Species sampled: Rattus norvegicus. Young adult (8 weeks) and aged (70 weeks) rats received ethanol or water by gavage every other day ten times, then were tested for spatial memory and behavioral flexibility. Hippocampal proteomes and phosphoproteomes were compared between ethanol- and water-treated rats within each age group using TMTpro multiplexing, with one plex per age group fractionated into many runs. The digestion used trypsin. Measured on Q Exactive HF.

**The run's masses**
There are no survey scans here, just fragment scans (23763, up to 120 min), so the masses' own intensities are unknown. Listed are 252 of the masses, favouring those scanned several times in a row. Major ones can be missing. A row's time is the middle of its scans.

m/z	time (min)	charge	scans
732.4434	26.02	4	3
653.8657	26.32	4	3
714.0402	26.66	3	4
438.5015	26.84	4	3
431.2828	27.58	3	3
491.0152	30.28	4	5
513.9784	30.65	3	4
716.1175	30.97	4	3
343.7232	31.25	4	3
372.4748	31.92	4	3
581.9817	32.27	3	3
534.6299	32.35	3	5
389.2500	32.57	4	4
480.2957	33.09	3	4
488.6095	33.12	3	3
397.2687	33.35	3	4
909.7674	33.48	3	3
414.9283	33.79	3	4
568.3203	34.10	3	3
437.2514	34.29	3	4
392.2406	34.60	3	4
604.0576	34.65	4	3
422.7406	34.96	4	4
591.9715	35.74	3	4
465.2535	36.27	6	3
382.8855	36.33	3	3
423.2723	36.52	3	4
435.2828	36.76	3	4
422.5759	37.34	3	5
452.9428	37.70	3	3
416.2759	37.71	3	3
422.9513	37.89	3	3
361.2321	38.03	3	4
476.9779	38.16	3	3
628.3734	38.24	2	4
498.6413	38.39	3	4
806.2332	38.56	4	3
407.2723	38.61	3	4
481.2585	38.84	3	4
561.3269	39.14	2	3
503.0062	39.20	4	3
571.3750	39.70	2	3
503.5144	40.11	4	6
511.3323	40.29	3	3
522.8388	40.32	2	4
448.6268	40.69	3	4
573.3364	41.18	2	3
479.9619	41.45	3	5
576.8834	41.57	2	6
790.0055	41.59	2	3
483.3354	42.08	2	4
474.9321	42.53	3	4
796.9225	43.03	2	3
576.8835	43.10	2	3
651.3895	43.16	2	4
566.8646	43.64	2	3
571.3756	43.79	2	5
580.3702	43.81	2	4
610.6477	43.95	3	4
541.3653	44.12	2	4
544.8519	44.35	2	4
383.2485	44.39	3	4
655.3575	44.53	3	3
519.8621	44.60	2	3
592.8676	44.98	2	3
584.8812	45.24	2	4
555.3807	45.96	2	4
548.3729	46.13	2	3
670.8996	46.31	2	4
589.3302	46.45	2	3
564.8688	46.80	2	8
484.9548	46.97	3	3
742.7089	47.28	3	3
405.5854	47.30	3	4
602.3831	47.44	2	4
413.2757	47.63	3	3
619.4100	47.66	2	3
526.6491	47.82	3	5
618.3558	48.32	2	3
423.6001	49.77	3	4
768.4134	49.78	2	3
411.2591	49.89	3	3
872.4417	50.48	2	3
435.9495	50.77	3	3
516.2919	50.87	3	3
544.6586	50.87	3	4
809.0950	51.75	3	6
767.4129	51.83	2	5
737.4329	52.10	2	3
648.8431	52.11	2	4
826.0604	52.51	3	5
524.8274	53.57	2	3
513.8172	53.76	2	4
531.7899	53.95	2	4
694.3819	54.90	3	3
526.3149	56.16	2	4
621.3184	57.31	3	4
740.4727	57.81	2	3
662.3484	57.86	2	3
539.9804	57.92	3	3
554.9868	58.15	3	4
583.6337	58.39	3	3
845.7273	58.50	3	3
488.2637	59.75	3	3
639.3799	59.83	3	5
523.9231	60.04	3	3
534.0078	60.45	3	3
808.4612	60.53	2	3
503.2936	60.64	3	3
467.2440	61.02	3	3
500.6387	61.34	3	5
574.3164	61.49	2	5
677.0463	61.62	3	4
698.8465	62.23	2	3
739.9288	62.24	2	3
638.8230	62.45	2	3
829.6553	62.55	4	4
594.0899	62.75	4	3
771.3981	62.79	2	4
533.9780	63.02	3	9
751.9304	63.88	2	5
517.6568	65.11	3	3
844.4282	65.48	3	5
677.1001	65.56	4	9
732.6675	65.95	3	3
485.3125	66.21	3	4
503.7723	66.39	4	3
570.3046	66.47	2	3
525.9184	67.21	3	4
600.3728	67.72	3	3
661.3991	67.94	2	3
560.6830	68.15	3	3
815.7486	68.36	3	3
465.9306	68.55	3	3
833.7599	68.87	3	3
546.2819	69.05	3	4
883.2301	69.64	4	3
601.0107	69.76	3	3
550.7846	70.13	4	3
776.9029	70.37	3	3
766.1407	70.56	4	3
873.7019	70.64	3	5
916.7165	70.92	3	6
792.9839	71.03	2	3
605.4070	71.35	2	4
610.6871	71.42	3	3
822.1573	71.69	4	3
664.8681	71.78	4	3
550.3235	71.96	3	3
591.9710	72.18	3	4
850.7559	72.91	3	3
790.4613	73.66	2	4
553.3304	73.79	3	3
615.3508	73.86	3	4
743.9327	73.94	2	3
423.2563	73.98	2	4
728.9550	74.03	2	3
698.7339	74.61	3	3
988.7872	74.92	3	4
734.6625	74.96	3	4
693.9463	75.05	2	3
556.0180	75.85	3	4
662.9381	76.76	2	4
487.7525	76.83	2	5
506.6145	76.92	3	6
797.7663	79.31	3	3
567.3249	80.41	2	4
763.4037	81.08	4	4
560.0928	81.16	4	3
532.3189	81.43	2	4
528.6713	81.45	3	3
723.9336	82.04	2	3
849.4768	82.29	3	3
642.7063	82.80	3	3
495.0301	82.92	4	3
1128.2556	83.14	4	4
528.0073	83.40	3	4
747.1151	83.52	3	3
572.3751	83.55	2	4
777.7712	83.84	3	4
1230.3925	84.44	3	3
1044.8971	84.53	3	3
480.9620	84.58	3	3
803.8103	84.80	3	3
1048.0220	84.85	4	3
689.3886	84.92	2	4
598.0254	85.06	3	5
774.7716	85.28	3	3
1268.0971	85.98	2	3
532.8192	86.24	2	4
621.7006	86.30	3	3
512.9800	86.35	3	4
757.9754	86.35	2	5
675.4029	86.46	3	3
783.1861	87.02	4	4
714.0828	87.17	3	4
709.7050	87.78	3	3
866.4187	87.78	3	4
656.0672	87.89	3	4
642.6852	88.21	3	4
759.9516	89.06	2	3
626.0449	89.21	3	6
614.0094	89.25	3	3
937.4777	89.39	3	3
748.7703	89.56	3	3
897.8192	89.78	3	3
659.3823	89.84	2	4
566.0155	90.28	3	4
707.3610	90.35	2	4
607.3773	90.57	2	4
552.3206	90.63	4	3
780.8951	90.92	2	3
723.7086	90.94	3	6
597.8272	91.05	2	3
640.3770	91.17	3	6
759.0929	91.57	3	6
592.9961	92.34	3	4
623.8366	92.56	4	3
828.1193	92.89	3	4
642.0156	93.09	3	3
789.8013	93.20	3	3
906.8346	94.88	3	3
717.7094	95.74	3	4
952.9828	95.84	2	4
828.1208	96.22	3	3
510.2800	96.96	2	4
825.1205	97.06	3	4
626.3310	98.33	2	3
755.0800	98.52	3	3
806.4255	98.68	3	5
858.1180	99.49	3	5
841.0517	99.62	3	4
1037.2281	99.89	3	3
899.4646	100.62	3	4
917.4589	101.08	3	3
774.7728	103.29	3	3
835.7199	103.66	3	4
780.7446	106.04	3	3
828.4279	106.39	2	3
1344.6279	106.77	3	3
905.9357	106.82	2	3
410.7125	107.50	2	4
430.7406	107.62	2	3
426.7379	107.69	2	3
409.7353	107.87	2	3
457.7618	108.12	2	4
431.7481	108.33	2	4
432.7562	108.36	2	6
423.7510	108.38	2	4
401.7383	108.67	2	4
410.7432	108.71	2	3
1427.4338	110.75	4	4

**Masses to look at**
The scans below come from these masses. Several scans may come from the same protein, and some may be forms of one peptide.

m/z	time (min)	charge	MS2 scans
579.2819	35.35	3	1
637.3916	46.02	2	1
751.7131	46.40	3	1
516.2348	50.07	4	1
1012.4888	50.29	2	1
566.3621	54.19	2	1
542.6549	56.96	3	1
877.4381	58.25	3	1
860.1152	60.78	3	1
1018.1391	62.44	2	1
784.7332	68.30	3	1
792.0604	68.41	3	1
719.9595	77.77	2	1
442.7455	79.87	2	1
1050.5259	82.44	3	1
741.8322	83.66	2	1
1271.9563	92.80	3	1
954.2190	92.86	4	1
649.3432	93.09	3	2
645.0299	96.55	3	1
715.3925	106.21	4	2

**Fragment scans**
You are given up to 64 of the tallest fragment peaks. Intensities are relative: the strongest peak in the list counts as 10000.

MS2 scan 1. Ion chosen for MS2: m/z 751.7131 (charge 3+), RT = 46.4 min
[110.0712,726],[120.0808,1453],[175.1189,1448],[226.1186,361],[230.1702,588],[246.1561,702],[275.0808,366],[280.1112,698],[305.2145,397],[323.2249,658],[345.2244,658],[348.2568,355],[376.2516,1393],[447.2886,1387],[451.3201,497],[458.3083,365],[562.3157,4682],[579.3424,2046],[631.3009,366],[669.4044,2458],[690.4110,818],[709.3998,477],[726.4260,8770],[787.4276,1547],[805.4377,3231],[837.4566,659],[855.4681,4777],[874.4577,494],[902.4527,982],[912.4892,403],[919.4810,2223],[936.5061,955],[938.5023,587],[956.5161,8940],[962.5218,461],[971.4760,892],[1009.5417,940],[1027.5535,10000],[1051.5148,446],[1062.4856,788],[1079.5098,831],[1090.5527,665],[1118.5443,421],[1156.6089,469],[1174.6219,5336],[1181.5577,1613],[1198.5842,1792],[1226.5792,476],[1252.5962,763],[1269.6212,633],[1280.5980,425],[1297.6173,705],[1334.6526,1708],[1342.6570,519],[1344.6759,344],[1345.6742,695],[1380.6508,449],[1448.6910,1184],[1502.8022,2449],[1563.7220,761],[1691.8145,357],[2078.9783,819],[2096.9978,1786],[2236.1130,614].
Ranking: {"AADK[+304.2071]DNC[+57.0215]FATEGPNLVAR": 0.99}
Identified fragments: [(120.08, "imm(F)"), (175.12, "y1"), (246.16, "y2"), (275.08, "int. NC[+57.0215]"), (305.21, "intact tag"), (345.22, "y3"), (458.31, "y4"), (669.40, "y6"), (690.41, "b4"), (709.40, "y7-NH3"), (726.43, "y7"), (787.43, "b5-H2O"), (805.44, "b5"), (837.46, "y8-H2O"), (855.47, "y8"), (902.45, "b6-NH3"), (919.48, "b6"), (938.50, "y9-H2O"), (956.52, "y9"), (1009.54, "y10-H2O"), (1027.55, "y10"), (1051.51, "a7"), (1062.49, "b7-NH3"), (1079.51, "b7"), (1156.61, "y11-H2O"), (1174.62, "y11"), (1198.58, "a8"), (1226.58, "b8"), (1269.62, "a9"), (1280.60, "b9-NH3"), (1297.62, "b9"), (1334.65, "y12"), (1380.65, "b10-H2O"), (1448.69, "y13"), (1563.72, "y14")]

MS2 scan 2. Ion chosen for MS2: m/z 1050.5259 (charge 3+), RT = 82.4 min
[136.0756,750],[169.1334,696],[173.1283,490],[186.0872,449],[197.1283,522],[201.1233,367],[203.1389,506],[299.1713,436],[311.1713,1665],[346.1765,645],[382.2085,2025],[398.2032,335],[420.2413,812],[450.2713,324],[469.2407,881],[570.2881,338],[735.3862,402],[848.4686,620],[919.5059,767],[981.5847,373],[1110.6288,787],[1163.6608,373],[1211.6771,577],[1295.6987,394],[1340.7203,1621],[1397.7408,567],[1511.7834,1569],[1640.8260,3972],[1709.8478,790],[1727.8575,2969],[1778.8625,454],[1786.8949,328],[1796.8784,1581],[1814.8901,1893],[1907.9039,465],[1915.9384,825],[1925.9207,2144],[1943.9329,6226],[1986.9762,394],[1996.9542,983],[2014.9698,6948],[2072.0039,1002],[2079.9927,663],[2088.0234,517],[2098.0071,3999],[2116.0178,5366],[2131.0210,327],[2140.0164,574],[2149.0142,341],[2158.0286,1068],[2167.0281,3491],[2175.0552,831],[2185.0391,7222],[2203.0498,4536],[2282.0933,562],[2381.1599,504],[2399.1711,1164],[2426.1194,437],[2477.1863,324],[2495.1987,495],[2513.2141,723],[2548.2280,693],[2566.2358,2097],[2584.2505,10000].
Ranking: {"[+304.2071]-DK[+304.2071]EETEGNESSEATSPVNAIYSLA": 0.99}
Identified fragments: [(136.08, "imm(Y)"), (169.13, "int. PV-CO"), (173.13, "int. SL-CO"), (186.09, "int. NA"), (197.13, "int. PV"), (201.12, "int. SL"), (203.14, "y2"), (299.17, "int. NAI"), (311.17, "int. PVN"), (382.21, "int. PVNA"), (398.20, "int. SPVN"), (420.24, "b1"), (981.58, "b3"), (1110.63, "b4"), (1211.68, "b5"), (1340.72, "b6"), (1397.74, "b7"), (1511.78, "b8"), (1640.83, "b9"), (1709.85, "b10-H2O"), (1727.86, "b10"), (1786.89, "a11"), (1796.88, "b11-H2O"), (1814.89, "b11"), (1915.94, "a12"), (1925.92, "b12-H2O"), (1943.93, "b12"), (1986.98, "a13"), (1996.95, "b13-H2O"), (2014.97, "b13"), (2088.02, "a14"), (2098.01, "b14-H2O"), (2116.02, "b14"), (2175.06, "a15"), (2185.04, "b15-H2O"), (2203.05, "b15"), (2282.09, "b16-H2O"), (2381.16, "b17-H2O"), (2399.17, "b17"), (2495.20, "b18-H2O"), (2513.21, "b18"), (2566.24, "b19-H2O"), (2584.25, "b19")]

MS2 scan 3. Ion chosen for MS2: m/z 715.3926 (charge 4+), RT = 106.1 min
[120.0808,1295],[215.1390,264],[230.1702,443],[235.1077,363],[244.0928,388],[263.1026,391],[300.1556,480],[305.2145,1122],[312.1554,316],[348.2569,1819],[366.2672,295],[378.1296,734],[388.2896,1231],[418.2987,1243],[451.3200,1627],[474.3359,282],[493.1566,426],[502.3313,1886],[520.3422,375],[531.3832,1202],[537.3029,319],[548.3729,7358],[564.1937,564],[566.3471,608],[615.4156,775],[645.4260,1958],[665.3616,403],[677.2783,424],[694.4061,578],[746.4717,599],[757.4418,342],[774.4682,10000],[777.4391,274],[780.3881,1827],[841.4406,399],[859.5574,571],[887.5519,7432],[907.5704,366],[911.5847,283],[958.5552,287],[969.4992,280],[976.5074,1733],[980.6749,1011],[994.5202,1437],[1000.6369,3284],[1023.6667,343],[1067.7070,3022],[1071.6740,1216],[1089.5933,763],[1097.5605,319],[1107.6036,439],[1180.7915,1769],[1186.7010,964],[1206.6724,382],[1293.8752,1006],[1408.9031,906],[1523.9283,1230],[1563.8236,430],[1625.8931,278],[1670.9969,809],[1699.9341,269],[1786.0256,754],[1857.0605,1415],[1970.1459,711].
Ranking: {"[+304.2071]-TMQDITLVVETLLQQM[+15.9949]QDK[+304.2071]": 0.90}
Identified fragments: [(305.21, "intact tag"), (451.32, "y1"), (537.30, "b2"), (566.35, "y2"), (665.36, "b3"), (694.41, "y3"), (777.44, "y4-CH4SO"), (780.39, "b4"), (841.44, "y4"), (969.50, "y5"), (976.51, "b6-H2O"), (994.52, "b6"), (1089.59, "b7-H2O"), (1097.56, "y6"), (1107.60, "b7"), (1206.67, "b8")]

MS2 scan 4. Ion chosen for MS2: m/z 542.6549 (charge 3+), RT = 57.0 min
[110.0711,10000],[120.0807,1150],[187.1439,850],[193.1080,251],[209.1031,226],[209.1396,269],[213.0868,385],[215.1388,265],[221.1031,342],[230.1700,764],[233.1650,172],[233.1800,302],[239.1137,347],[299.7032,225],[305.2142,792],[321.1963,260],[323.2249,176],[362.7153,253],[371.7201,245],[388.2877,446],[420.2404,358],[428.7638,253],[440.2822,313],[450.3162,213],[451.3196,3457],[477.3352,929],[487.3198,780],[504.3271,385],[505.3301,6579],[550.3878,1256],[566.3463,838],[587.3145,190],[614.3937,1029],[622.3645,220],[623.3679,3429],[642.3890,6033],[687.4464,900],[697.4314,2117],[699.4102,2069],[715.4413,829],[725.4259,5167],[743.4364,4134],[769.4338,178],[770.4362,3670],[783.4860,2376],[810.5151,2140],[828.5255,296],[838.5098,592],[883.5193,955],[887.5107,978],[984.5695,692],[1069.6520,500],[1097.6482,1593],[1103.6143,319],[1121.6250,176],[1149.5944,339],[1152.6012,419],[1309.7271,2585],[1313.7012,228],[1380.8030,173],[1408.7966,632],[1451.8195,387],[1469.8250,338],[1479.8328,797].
Ranking: {"[+304.2071]-SIHTLFGDK[+304.2071]": 0.60, "[+304.2071]-SLHTLFGDK[+304.2071]": 0.35}
These differ only by I and L, which have the same mass.
Identified fragments, assuming the first: [(110.07, "imm(H)"), (120.08, "imm(F)"), (187.14, "int. TL-CO"), (215.14, "int. TL"), (221.10, "int. HT-H2O"), (239.11, "int. HT"), (305.21, "intact tag"), (428.76, "b5^2+"), (451.32, "y1"), (477.34, "a2"), (487.32, "b2-H2O"), (505.33, "b2"), (566.35, "y2"), (614.39, "a3"), (623.37, "y3"), (642.39, "b3"), (715.44, "a4"), (725.43, "b4-H2O"), (743.44, "b4"), (770.44, "y4"), (838.51, "b5-H2O"), (883.52, "y5"), (984.57, "y6"), (1103.61, "y7-H2O"), (1121.63, "y7")]

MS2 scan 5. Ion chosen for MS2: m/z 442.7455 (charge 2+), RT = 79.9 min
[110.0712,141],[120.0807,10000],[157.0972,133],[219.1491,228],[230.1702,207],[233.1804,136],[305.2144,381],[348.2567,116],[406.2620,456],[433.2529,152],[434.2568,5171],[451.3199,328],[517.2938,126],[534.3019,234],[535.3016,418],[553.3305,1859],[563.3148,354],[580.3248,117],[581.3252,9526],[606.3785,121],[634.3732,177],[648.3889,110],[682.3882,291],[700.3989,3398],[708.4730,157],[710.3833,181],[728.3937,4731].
Ranking: not identified

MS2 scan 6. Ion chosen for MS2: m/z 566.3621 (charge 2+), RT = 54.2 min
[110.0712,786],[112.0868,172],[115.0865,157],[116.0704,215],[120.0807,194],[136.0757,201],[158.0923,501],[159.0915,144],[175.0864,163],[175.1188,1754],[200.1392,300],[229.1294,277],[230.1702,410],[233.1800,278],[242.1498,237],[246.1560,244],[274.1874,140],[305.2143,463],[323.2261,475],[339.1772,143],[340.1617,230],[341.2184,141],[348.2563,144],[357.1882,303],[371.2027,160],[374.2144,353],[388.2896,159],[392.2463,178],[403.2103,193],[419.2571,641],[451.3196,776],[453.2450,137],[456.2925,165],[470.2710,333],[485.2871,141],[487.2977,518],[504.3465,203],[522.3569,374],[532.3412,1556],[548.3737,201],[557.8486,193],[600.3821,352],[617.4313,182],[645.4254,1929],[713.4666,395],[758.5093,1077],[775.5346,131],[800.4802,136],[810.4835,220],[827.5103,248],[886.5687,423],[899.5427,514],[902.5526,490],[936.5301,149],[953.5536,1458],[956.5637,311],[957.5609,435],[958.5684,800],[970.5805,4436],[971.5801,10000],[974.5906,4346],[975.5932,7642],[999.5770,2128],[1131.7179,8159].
Ranking: {"[+304.2071]-NLLLQAR": 0.99}
Identified fragments: [(112.09, "imm(R-NH3)"), (158.09, "y1-NH3"), (175.12, "y1"), (229.13, "y2-NH3"), (246.16, "y2"), (305.21, "intact tag"), (357.19, "y3-NH3"), (374.21, "y3"), (419.26, "b1"), (470.27, "y4-NH3"), (487.30, "y4"), (504.35, "a2"), (532.34, "b2"), (557.85, "p-NH3^2+"), (600.38, "y5"), (617.43, "a3"), (645.43, "b3"), (713.47, "y6"), (758.51, "b4"), (886.57, "b5"), (1131.72, "p")]

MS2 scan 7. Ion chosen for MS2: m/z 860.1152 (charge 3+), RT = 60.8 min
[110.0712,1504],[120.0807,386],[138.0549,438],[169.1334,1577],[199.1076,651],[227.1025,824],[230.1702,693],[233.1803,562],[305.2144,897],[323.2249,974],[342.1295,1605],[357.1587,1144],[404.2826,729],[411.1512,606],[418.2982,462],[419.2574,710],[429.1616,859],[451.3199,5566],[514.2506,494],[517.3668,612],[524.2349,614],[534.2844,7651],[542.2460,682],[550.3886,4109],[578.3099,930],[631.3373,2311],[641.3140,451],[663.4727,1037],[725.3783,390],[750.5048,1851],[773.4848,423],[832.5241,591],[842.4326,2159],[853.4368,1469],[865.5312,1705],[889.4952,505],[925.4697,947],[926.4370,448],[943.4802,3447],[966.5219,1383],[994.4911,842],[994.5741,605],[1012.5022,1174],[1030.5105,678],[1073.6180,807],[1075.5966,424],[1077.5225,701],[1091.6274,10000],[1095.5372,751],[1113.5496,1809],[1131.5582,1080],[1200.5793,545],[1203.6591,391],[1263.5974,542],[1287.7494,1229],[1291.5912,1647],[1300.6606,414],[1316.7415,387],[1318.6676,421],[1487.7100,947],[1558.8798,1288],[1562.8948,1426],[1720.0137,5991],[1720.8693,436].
Ranking: {"[+304.2071]-NDPPNTSTC[+57.0215]PVPEDSLVK[+304.2071]": 0.99}
Identified fragments: [(199.11, "int. PE-CO"), (227.10, "int. PE"), (305.21, "intact tag"), (342.13, "int. PED"), (357.16, "int. C[+57.0215]PV"), (419.26, "b1"), (429.16, "int. PEDS"), (451.32, "y1"), (534.28, "b2"), (542.25, "int. PEDSL"), (550.39, "y2"), (631.34, "b3"), (641.31, "int. PEDSLV"), (663.47, "y3"), (750.50, "y4"), (842.43, "b5"), (865.53, "y5"), (925.47, "b6-H2O"), (943.48, "b6"), (994.57, "y6"), (1012.50, "b7-H2O"), (1030.51, "b7"), (1073.62, "y7-H2O"), (1091.63, "y7"), (1113.55, "b8-H2O"), (1131.56, "b8"), (1263.60, "a9"), (1287.75, "y9"), (1291.59, "b9"), (1487.71, "b11")]
Likely co-fragmented peptide: [+304.2071]-VIQSVSSYTK[+304.2071] (2+), giving b2 517.37, y5 889.50, y7 1075.60, y8 1203.66, y9 1316.74

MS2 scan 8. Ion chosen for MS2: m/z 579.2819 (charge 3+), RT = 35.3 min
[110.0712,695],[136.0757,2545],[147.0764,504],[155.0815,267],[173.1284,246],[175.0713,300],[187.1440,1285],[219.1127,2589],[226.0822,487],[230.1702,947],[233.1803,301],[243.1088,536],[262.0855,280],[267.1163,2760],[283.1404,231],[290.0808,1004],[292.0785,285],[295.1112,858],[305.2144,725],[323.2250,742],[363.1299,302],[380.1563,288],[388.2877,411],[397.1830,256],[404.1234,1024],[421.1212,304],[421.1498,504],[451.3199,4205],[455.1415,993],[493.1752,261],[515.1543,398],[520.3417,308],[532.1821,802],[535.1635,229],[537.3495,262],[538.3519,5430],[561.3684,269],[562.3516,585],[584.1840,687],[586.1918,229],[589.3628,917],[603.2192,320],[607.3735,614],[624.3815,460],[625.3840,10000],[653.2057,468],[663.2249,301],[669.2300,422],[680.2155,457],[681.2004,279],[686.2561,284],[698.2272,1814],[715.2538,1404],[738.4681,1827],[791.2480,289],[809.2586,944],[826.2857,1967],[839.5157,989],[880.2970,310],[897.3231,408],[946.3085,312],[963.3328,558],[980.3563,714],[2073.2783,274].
Ranking: {"YMC[+57.0215]ENQATISSK[+304.2071]": 0.99}
Identified fragments: [(136.08, "imm(Y)"), (147.08, "int. SS-CO"), (175.07, "int. SS"), (243.11, "int. NQ"), (262.09, "int. C[+57.0215]E-CO"), (267.12, "a2"), (290.08, "int. C[+57.0215]E"), (292.08, "int. MC[+57.0215]"), (295.11, "b2"), (305.21, "intact tag"), (404.12, "int. C[+57.0215]EN"), (421.12, "int. MC[+57.0215]E"), (451.32, "y1"), (455.14, "b3"), (520.34, "y2-H2O"), (532.18, "int. C[+57.0215]ENQ"), (535.16, "int. MC[+57.0215]EN"), (538.35, "y2"), (584.18, "b4"), (607.37, "y3-H2O"), (625.38, "y3"), (680.22, "b5-H2O"), (681.20, "b5-NH3"), (698.23, "b5"), (738.47, "y4"), (809.26, "b6-NH3"), (826.29, "b6"), (839.52, "y5"), (880.30, "b7-NH3"), (897.32, "b7"), (980.36, "b8-H2O")]

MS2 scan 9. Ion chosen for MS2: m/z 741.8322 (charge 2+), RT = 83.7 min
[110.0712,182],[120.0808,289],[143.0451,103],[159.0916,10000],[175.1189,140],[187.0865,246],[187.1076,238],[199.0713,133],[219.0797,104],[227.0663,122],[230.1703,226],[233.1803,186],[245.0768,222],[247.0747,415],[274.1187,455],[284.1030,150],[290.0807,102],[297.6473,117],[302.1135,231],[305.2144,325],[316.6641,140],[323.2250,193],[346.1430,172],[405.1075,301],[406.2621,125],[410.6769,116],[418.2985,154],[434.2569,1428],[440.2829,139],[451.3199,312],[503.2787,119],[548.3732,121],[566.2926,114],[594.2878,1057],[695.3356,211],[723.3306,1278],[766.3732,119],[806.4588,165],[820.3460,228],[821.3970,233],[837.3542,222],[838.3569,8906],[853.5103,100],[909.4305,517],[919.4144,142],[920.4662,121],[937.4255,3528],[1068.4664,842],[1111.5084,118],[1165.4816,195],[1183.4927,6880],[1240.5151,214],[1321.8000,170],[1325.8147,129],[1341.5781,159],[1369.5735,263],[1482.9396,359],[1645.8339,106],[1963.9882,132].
Ranking: none found

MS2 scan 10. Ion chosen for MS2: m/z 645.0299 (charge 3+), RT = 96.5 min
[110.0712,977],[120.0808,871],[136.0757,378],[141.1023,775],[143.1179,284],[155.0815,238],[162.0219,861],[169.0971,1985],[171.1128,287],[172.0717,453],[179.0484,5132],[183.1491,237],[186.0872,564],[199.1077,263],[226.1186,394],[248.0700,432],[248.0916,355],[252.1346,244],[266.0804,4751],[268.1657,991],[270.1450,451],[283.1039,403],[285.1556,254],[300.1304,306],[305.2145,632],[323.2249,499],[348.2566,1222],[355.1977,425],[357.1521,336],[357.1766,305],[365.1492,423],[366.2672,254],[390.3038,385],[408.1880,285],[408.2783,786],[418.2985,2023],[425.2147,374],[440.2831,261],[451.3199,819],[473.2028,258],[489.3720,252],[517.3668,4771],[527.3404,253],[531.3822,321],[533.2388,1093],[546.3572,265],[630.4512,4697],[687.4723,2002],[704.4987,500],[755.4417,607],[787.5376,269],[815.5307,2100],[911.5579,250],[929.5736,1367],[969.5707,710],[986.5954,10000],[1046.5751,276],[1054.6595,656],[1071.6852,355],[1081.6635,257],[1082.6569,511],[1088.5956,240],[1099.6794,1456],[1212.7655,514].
Ranking: {"[+304.2071]-LVIGQNGILSTPAVSC[+57.0215]": 0.99}
Identified fragments: [(141.10, "int. PA-CO"), (143.12, "int. IG-CO"), (169.10, "int. PA"), (171.11, "int. IG"), (172.07, "int. NG"), (179.05, "y1"), (186.09, "int. GQ"), (199.11, "int. TP"), (248.07, "y2-H2O"), (252.13, "int. TPA-H2O"), (266.08, "y2"), (268.17, "int. PAV"), (270.15, "int. TPA"), (285.16, "int. NGI"), (300.13, "int. GQN"), (305.21, "intact tag"), (355.20, "int. PAVS"), (357.15, "int. GQNG"), (357.18, "int. STPA"), (365.15, "y3"), (390.30, "a1"), (418.30, "b1"), (489.37, "a2"), (517.37, "b2"), (533.24, "y5"), (630.45, "b3"), (687.47, "b4"), (787.54, "a5"), (815.53, "b5"), (911.56, "b6-H2O"), (929.57, "b6"), (969.57, "b7-NH3"), (986.60, "b7"), (1071.69, "a8"), (1081.66, "b8-H2O"), (1082.66, "b8-NH3"), (1099.68, "b8"), (1212.77, "b9")]

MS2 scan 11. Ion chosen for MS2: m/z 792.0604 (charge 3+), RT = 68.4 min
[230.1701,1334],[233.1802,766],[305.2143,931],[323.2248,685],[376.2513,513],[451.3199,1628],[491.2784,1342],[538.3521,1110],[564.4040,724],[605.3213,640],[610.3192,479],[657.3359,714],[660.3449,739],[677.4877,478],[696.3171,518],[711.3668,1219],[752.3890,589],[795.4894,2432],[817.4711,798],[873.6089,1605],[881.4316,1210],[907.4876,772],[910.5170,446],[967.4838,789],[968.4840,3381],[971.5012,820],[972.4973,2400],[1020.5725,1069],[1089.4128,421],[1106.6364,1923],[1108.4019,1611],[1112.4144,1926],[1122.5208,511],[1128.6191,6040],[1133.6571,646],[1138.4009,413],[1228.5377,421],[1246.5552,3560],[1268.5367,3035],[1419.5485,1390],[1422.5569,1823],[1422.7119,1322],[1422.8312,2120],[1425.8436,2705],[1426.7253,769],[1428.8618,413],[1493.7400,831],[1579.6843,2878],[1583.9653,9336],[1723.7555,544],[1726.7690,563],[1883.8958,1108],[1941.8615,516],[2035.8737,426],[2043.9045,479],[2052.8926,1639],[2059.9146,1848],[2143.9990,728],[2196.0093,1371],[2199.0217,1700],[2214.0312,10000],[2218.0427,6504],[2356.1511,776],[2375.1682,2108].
Ranking: {"[+304.2071]-ADNFEYSDPVDGSISK[+304.2071] plus a sodium ion in place of a proton (+21.982 Da), site not determined": 0.90}
Identified fragments: [(305.21, "intact tag"), (376.25, "b1"), (451.32, "y1"), (491.28, "b2"), (538.35, "y2"), (605.32, "b3"), (657.34, "y10-NH3^2+"), (752.39, "b4"), (795.49, "y5"), (881.43, "b5"), (910.52, "y6"), (1106.64, "y8"), (1268.54, "b8"), (1493.74, "y11"), (1579.68, "b11"), (1883.90, "y14")]

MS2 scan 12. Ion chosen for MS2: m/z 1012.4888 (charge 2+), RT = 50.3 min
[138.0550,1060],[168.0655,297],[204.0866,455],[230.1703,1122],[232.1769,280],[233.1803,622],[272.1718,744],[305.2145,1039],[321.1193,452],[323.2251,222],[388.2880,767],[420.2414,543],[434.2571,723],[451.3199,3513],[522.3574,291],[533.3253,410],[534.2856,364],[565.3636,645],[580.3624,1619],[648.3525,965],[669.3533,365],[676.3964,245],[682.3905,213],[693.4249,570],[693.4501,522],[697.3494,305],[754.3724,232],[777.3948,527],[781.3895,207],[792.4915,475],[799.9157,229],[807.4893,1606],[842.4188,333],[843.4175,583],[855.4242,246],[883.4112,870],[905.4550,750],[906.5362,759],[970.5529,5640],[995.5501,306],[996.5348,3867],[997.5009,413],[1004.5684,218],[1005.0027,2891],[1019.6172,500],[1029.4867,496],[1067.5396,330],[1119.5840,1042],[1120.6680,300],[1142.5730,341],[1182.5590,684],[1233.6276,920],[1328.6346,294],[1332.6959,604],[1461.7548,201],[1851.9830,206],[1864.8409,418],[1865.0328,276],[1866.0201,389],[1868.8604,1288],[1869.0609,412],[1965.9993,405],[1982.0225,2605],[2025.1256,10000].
Ranking: {"[+304.2071]-DNYGELADC[+57.0215]C[+57.0215]AK[+304.2071]": 0.90}
Identified fragments: [(305.21, "intact tag"), (420.24, "b1"), (451.32, "y1"), (522.36, "y2"), (534.29, "b2"), (669.35, "a3"), (682.39, "y3"), (697.35, "b3"), (754.37, "b4"), (842.42, "y4"), (883.41, "b5"), (1067.54, "b7"), (1182.56, "b8")]

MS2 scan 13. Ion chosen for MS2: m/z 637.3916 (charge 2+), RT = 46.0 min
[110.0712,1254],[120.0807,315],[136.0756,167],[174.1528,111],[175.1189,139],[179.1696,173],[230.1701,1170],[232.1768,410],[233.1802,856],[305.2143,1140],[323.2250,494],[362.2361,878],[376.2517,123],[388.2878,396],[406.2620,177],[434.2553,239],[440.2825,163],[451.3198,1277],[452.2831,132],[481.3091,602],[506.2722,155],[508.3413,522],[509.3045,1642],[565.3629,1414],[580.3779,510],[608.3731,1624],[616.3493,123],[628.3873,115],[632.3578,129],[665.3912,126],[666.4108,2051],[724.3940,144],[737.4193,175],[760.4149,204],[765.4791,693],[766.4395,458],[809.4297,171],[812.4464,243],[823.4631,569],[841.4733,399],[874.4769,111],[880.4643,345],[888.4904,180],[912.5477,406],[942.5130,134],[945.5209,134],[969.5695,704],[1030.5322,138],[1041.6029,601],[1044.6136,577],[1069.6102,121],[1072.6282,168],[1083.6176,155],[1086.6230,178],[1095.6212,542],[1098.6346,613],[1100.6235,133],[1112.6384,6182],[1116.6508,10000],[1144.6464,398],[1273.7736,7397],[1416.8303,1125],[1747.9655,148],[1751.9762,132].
Ranking: {"[+304.2071]-GFVTGGK[+304.2071]": 0.99}
Identified fragments: [(120.08, "imm(F)"), (305.21, "intact tag"), (362.24, "b1"), (451.32, "y1"), (481.31, "a2"), (508.34, "y2"), (509.30, "b2"), (565.36, "y3"), (580.38, "a3"), (608.37, "b3"), (628.39, "p-H2O^2+"), (666.41, "y4"), (765.48, "y5"), (766.44, "b5"), (823.46, "b6"), (912.55, "y6"), (1273.77, "p")]

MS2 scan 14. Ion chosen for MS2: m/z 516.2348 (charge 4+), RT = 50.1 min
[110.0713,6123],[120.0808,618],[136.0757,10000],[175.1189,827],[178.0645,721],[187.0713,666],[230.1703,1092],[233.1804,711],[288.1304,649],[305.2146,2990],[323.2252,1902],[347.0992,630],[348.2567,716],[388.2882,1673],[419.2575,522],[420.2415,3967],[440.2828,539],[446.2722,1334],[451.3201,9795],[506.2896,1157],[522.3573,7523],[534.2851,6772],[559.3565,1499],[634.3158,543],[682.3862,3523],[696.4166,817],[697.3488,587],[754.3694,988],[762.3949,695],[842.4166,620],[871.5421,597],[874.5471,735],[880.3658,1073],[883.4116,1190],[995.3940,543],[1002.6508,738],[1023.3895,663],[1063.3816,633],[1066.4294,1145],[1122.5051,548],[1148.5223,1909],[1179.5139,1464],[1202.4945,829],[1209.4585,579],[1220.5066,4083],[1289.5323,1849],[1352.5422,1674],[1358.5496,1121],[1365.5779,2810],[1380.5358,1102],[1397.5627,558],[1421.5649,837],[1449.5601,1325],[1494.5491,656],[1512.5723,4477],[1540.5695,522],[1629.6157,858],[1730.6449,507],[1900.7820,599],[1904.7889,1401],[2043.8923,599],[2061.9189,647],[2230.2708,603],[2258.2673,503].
Relative to scan 12, this peptide measures about 37.95 Da heavier. Recurring here: scan 12's b2, b3, b4, b5, y1, y2, y3 and y4. Shifted by that mass: that scan's b8 to 1220.51.
Ranking: {"[+304.2071]-DNYGELADC[+57.0215]C[+57.0215]AK[+304.2071] with a calcium ion in place of two protons (+37.947 Da); the site is not settled": 0.90}
Identified fragments: [(136.08, "imm(Y)"), (187.07, "int. GE"), (305.21, "intact tag"), (420.24, "b1"), (451.32, "y1"), (506.29, "a2"), (522.36, "y2"), (534.29, "b2"), (682.39, "y3"), (697.35, "b3"), (754.37, "b4"), (842.42, "y4"), (883.41, "b5"), (995.39, "y5"), (1066.43, "y6"), (1179.51, "y7"), (1202.49, "b8-H2O"), (1220.51, "b8"), (1352.54, "a9"), (1365.58, "y9"), (1380.54, "b9"), (1512.57, "a10"), (1540.57, "b10"), (2061.92, "p")]

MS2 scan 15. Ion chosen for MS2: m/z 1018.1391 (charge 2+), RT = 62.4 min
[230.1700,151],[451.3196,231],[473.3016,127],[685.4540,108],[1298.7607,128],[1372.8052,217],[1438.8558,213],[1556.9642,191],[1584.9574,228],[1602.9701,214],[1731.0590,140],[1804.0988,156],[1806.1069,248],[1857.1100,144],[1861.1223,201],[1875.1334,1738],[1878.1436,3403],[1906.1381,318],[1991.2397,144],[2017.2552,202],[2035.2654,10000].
Ranking: {"[+304.2071]-K[+304.2071]QTALAELVK[+304.2071] with a sodium ion in place of a proton (+21.982 Da) (unlocalised)": 0.40}
Identified fragments: [(451.32, "y1"), (1298.76, "y9"), (1372.81, "b7"), (1556.96, "a9"), (1584.96, "b9"), (2035.27, "p")]

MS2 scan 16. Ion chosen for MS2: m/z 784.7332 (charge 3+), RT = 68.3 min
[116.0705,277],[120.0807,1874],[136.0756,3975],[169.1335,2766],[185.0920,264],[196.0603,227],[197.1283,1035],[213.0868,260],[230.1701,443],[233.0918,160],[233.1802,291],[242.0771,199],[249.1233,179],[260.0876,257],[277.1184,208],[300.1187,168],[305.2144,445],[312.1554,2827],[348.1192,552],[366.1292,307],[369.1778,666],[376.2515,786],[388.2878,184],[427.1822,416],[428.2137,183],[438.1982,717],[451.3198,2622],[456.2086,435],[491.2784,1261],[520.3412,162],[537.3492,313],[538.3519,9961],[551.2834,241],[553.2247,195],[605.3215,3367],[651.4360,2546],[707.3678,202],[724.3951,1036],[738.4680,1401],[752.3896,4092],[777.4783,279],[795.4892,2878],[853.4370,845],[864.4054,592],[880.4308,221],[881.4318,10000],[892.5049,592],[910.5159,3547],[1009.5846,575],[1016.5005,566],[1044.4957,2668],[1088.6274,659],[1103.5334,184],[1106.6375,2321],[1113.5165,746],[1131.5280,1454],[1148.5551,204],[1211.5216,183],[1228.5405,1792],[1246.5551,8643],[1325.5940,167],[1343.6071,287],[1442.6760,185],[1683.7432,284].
Relative to scan 11, the neutral mass is about 21.98 Da lighter. The peaks in common include that scan's b3, b4, b5, y1, y2, y5, y6 and y8. Shifted by that mass: scan 11's b8 to 1246.56.
Ranking: {"[+304.2071]-ADNFEYSDPVDGSISK[+304.2071]": 0.99}
Identified fragments: [(120.08, "imm(F)"), (136.08, "imm(Y)"), (169.13, "int. PV-CO"), (185.09, "int. DP-CO"), (197.13, "int. PV"), (213.09, "int. DP"), (242.08, "int. DGS-H2O"), (249.12, "int. FE-CO"), (260.09, "int. DGS"), (277.12, "int. FE"), (300.12, "int. SDP"), (305.21, "intact tag"), (312.16, "int. DPV"), (348.12, "int. YSD-H2O"), (366.13, "int. YSD"), (369.18, "int. PVDG"), (376.25, "b1"), (427.18, "int. DPVD"), (451.32, "y1"), (456.21, "int. PVDGS"), (491.28, "b2"), (520.34, "y2-H2O"), (538.35, "y2"), (605.32, "b3"), (651.44, "y3"), (724.40, "a4"), (738.47, "y4"), (752.39, "b4"), (777.48, "y5-H2O"), (795.49, "y5"), (853.44, "a5"), (864.41, "b5-NH3"), (881.43, "b5"), (892.50, "y6-H2O"), (910.52, "y6"), (1009.58, "y7"), (1016.50, "a6"), (1044.50, "b6"), (1088.63, "y8-H2O"), (1103.53, "a7"), (1106.64, "y8"), (1113.52, "b7-H2O"), (1131.53, "b7"), (1228.54, "b8-H2O"), (1246.56, "b8"), (1325.59, "b9-H2O"), (1343.61, "b9"), (1442.68, "b10"), (1683.74, "b13-H2O")]

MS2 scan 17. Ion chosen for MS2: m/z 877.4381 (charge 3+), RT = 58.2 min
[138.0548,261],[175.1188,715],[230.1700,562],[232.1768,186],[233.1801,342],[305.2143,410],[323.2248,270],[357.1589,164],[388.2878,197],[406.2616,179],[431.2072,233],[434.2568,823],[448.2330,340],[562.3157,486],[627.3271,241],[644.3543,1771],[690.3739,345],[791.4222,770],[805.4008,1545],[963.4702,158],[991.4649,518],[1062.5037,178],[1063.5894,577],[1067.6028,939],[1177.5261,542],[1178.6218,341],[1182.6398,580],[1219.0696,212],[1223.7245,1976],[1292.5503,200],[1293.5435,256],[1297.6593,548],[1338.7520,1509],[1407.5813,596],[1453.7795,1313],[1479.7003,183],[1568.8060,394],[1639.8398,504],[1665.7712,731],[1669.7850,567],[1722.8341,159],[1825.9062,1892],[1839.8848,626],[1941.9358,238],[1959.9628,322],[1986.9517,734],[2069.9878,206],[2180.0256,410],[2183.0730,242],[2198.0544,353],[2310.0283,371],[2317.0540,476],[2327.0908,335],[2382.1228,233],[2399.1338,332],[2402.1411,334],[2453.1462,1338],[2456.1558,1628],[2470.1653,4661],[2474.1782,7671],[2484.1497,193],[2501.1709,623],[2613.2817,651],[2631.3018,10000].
Ranking: {"[+304.2071]-EQQDGEADDDK[+304.2071]FPVC[+57.0215]IR": 0.99}
Identified fragments: [(175.12, "y1"), (305.21, "intact tag"), (357.16, "int. PVC[+57.0215]"), (406.26, "a1"), (431.21, "y3-NH3"), (434.26, "b1"), (448.23, "y3"), (562.32, "b2"), (627.33, "y5-NH3"), (644.35, "y5"), (690.37, "b3"), (791.42, "y6"), (805.40, "b4"), (963.47, "a6"), (991.46, "b6"), (1062.50, "b7"), (1177.53, "b8"), (1223.72, "y7"), (1292.55, "b9"), (1293.54, "b9 iso1"), (1338.75, "y8"), (1407.58, "b10"), (1453.78, "y9"), (1568.81, "y10"), (1639.84, "y11"), (1825.91, "y13"), (1839.88, "b11"), (1986.95, "b12"), (2180.03, "y16-NH3"), (2183.07, "b14")]

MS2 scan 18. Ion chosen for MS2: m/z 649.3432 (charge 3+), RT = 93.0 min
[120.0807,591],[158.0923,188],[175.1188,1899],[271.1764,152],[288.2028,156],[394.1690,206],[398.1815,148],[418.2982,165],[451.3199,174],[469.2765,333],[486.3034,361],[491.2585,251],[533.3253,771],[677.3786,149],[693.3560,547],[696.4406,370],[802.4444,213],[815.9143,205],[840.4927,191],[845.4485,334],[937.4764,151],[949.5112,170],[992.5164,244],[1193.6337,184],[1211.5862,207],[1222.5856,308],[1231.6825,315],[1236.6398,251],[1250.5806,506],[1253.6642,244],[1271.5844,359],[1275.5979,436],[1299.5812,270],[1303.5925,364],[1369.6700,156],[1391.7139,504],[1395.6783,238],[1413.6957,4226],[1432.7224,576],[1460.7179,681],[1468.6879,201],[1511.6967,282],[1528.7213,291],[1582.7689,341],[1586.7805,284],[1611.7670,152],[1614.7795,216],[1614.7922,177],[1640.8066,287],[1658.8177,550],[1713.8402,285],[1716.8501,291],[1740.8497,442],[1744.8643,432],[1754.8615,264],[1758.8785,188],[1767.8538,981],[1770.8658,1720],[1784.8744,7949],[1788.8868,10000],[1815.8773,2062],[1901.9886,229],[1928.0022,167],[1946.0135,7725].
Ranking: none found

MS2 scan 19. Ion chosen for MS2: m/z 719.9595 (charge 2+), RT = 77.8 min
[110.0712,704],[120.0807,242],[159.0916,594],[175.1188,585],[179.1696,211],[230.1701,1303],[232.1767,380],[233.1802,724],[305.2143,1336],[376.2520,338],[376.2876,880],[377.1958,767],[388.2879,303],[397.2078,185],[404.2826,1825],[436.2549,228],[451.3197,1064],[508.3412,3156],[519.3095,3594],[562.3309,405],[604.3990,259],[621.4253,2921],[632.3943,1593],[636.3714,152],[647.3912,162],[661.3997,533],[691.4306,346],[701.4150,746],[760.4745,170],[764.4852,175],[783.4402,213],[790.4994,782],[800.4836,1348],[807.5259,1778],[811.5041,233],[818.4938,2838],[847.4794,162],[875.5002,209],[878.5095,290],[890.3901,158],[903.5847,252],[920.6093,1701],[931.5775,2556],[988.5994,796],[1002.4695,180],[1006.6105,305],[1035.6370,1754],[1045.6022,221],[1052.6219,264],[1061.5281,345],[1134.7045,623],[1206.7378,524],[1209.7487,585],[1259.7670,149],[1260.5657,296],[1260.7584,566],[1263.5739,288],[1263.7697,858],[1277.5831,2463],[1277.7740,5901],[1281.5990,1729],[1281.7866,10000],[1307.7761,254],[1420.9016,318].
Ranking: {"[+304.2071]-VDLSVLGK[+304.2071]": 0.99}
Identified fragments: [(305.21, "intact tag"), (376.29, "a1"), (404.28, "b1"), (451.32, "y1"), (508.34, "y2"), (519.31, "b2"), (604.40, "a3"), (621.43, "y3"), (632.39, "b3"), (701.42, "b4-H2O"), (790.50, "y5-NH3"), (800.48, "b5-H2O"), (807.53, "y5"), (818.49, "b5"), (903.58, "y6-NH3"), (920.61, "y6"), (931.58, "b6"), (988.60, "b7"), (1035.64, "y7")]

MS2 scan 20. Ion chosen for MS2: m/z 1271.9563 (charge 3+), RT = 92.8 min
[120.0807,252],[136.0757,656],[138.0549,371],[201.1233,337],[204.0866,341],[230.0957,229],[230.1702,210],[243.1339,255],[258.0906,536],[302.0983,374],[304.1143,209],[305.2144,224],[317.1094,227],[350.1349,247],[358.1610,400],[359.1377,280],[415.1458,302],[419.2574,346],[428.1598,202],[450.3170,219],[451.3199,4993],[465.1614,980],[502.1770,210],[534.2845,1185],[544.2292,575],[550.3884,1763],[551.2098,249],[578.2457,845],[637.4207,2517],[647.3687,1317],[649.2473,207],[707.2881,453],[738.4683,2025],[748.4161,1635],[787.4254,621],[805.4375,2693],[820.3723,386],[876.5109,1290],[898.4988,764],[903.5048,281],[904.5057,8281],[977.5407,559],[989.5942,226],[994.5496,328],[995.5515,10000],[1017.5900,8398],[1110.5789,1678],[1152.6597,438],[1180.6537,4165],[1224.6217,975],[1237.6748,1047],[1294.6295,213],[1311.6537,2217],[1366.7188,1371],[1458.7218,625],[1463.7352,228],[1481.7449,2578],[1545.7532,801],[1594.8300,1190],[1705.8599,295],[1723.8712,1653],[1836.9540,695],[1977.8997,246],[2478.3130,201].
Ranking: {"[+304.2071]-NDLTGVLYGEDIEISDTESFSNDPC[+57.0215]TSVK[+304.2071]": 0.99}
Identified fragments: [(120.08, "imm(F)"), (136.08, "imm(Y)"), (201.12, "int. IS"), (230.10, "int. PC[+57.0215]-CO"), (243.13, "int. IE"), (258.09, "int. PC[+57.0215]"), (302.10, "int. GED"), (304.11, "int. SDT"), (305.21, "intact tag"), (317.11, "int. SND"), (350.13, "int. YGE"), (358.16, "int. EDI"), (359.14, "int. PC[+57.0215]T"), (419.26, "b1"), (451.32, "y1"), (465.16, "int. YGED"), (534.28, "b2"), (550.39, "y2"), (637.42, "y3"), (647.37, "b3"), (738.47, "y4"), (748.42, "b4"), (787.43, "b5-H2O"), (805.44, "b5"), (876.51, "a6"), (898.50, "y5"), (904.51, "b6"), (977.54, "y6-H2O"), (989.59, "a7"), (995.55, "y6"), (1017.59, "b7"), (1110.58, "y7"), (1152.66, "a8"), (1180.65, "b8"), (1224.62, "y8"), (1237.67, "b9"), (1294.63, "y9-NH3"), (1311.65, "y9"), (1366.72, "b10"), (1458.72, "y10"), (1463.74, "b11-H2O"), (1481.74, "b11"), (1545.75, "y11"), (1594.83, "b12"), (1705.86, "b13-H2O"), (1723.87, "b13"), (1836.95, "b14"), (1977.90, "y15")]

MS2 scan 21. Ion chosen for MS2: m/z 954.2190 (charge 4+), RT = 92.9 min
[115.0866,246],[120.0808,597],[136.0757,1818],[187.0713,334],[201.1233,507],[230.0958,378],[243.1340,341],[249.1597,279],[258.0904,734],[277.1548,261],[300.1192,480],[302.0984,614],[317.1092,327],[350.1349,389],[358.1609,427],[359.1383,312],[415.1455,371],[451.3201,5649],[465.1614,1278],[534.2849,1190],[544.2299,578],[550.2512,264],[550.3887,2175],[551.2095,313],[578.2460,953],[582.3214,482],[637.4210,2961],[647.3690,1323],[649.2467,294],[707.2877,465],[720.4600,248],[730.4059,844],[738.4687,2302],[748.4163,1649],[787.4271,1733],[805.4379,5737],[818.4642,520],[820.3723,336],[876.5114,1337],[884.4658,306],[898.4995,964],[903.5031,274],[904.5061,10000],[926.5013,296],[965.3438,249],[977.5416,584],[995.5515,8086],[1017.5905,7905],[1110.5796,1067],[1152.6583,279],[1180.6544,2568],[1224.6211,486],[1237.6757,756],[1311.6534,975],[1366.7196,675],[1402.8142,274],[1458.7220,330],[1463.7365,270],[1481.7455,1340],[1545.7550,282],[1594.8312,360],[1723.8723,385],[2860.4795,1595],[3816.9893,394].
The same neutral mass as scan 20, in a different charge state and at about the same time. Recurring here: that scan's y4, y5, y6, y7, y8, y9, y10 and y11.
Ranking: {"[+304.2071]-NDLTGVLYGEDIEISDTESFSNDPC[+57.0215]TSVK[+304.2071]": 0.99}
Identified fragments: [(120.08, "imm(F)"), (136.08, "imm(Y)"), (187.07, "int. GE"), (201.12, "int. IS"), (230.10, "int. PC[+57.0215]-CO"), (243.13, "int. IE"), (249.16, "int. LY-CO"), (258.09, "int. PC[+57.0215]"), (277.15, "int. LY"), (302.10, "int. GED"), (317.11, "int. SND"), (350.13, "int. YGE"), (358.16, "int. EDI"), (359.14, "int. PC[+57.0215]T"), (451.32, "y1"), (465.16, "int. YGED"), (534.28, "b2"), (550.39, "y2"), (637.42, "y3"), (647.37, "b3"), (720.46, "y4-H2O"), (730.41, "b4-H2O"), (738.47, "y4"), (748.42, "b4"), (787.43, "b5-H2O"), (805.44, "b5"), (876.51, "a6"), (898.50, "y5"), (904.51, "b6"), (977.54, "y6-H2O"), (995.55, "y6"), (1017.59, "b7"), (1110.58, "y7"), (1152.66, "a8"), (1180.65, "b8"), (1224.62, "y8"), (1237.68, "b9"), (1311.65, "y9"), (1366.72, "b10"), (1458.72, "y10"), (1463.74, "b11-H2O"), (1481.75, "b11"), (1545.76, "y11"), (1594.83, "b12"), (1723.87, "b13")]

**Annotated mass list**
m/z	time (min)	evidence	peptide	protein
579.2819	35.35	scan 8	YMC[+57.0215]ENQATISSK[+304.2071]	Alb
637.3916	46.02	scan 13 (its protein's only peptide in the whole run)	[+304.2071]-GFVTGGK[+304.2071]	Eml6 (rests on one peptide)
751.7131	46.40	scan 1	AADK[+304.2071]DNC[+57.0215]FATEGPNLVAR	Alb
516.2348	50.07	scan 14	[+304.2071]-DNYGELADC[+57.0215]C[+57.0215]AK[+304.2071] and a calcium ion in place of two protons (+37.947 Da), position not fixed by the fragments	Alb
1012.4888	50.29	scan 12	[+304.2071]-DNYGELADC[+57.0215]C[+57.0215]AK[+304.2071]	Alb
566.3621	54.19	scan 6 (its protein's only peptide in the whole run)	[+304.2071]-NLLLQAR	Srd5a3 (rests on one peptide)
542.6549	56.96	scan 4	[+304.2071]-SIHTLFGDK[+304.2071] (I or L uncertain)	Alb
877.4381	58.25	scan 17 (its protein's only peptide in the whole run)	[+304.2071]-EQQDGEADDDK[+304.2071]FPVC[+57.0215]IR	Sox10 (rests on one peptide)
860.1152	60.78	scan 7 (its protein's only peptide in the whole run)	[+304.2071]-NDPPNTSTC[+57.0215]PVPEDSLVK[+304.2071]	Gprin3 (rests on one peptide)
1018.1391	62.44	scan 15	[+304.2071]-K[+304.2071]QTALAELVK[+304.2071], carrying a sodium ion in place of a proton (+21.982 Da) at an undetermined site (only a guess)	Alb, if the peptide is right
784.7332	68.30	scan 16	[+304.2071]-ADNFEYSDPVDGSISK[+304.2071]	Pgm1
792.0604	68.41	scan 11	[+304.2071]-ADNFEYSDPVDGSISK[+304.2071] plus a sodium ion in place of a proton (+21.982 Da), site not determined	Pgm1
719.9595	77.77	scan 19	[+304.2071]-VDLSVLGK[+304.2071]	a variant or close relative of Pgm1
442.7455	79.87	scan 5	unknown	-
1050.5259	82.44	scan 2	[+304.2071]-DK[+304.2071]EETEGNESSEATSPVNAIYSLA	Nfasc
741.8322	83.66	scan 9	unknown	-
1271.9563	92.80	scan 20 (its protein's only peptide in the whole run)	[+304.2071]-NDLTGVLYGEDIEISDTESFSNDPC[+57.0215]TSVK[+304.2071]	Gabbr2 (rests on one peptide)
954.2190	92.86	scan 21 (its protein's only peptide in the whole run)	[+304.2071]-NDLTGVLYGEDIEISDTESFSNDPC[+57.0215]TSVK[+304.2071]	Gabbr2 (rests on one peptide)
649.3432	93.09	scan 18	unknown	-
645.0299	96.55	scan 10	[+304.2071]-LVIGQNGILSTPAVSC[+57.0215]	Pgm1
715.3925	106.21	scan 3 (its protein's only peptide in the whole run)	[+304.2071]-TMQDITLVVETLLQQM[+15.9949]QDK[+304.2071]	Hsbp1 (rests on one peptide)

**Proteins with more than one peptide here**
- Scans 1, 4, 8, 12 and 14: 4 peptides of Albumin (Alb, P02770). These scans cover residues 89-97, 106-117, 287-298 and 585-602 of its 608 residues. Scan 15 may belong here too.
- Scans 10, 11, 16 and 19: 3 peptides of Phosphoglucomutase-1 (Pgm1, P38652) or of its close relatives.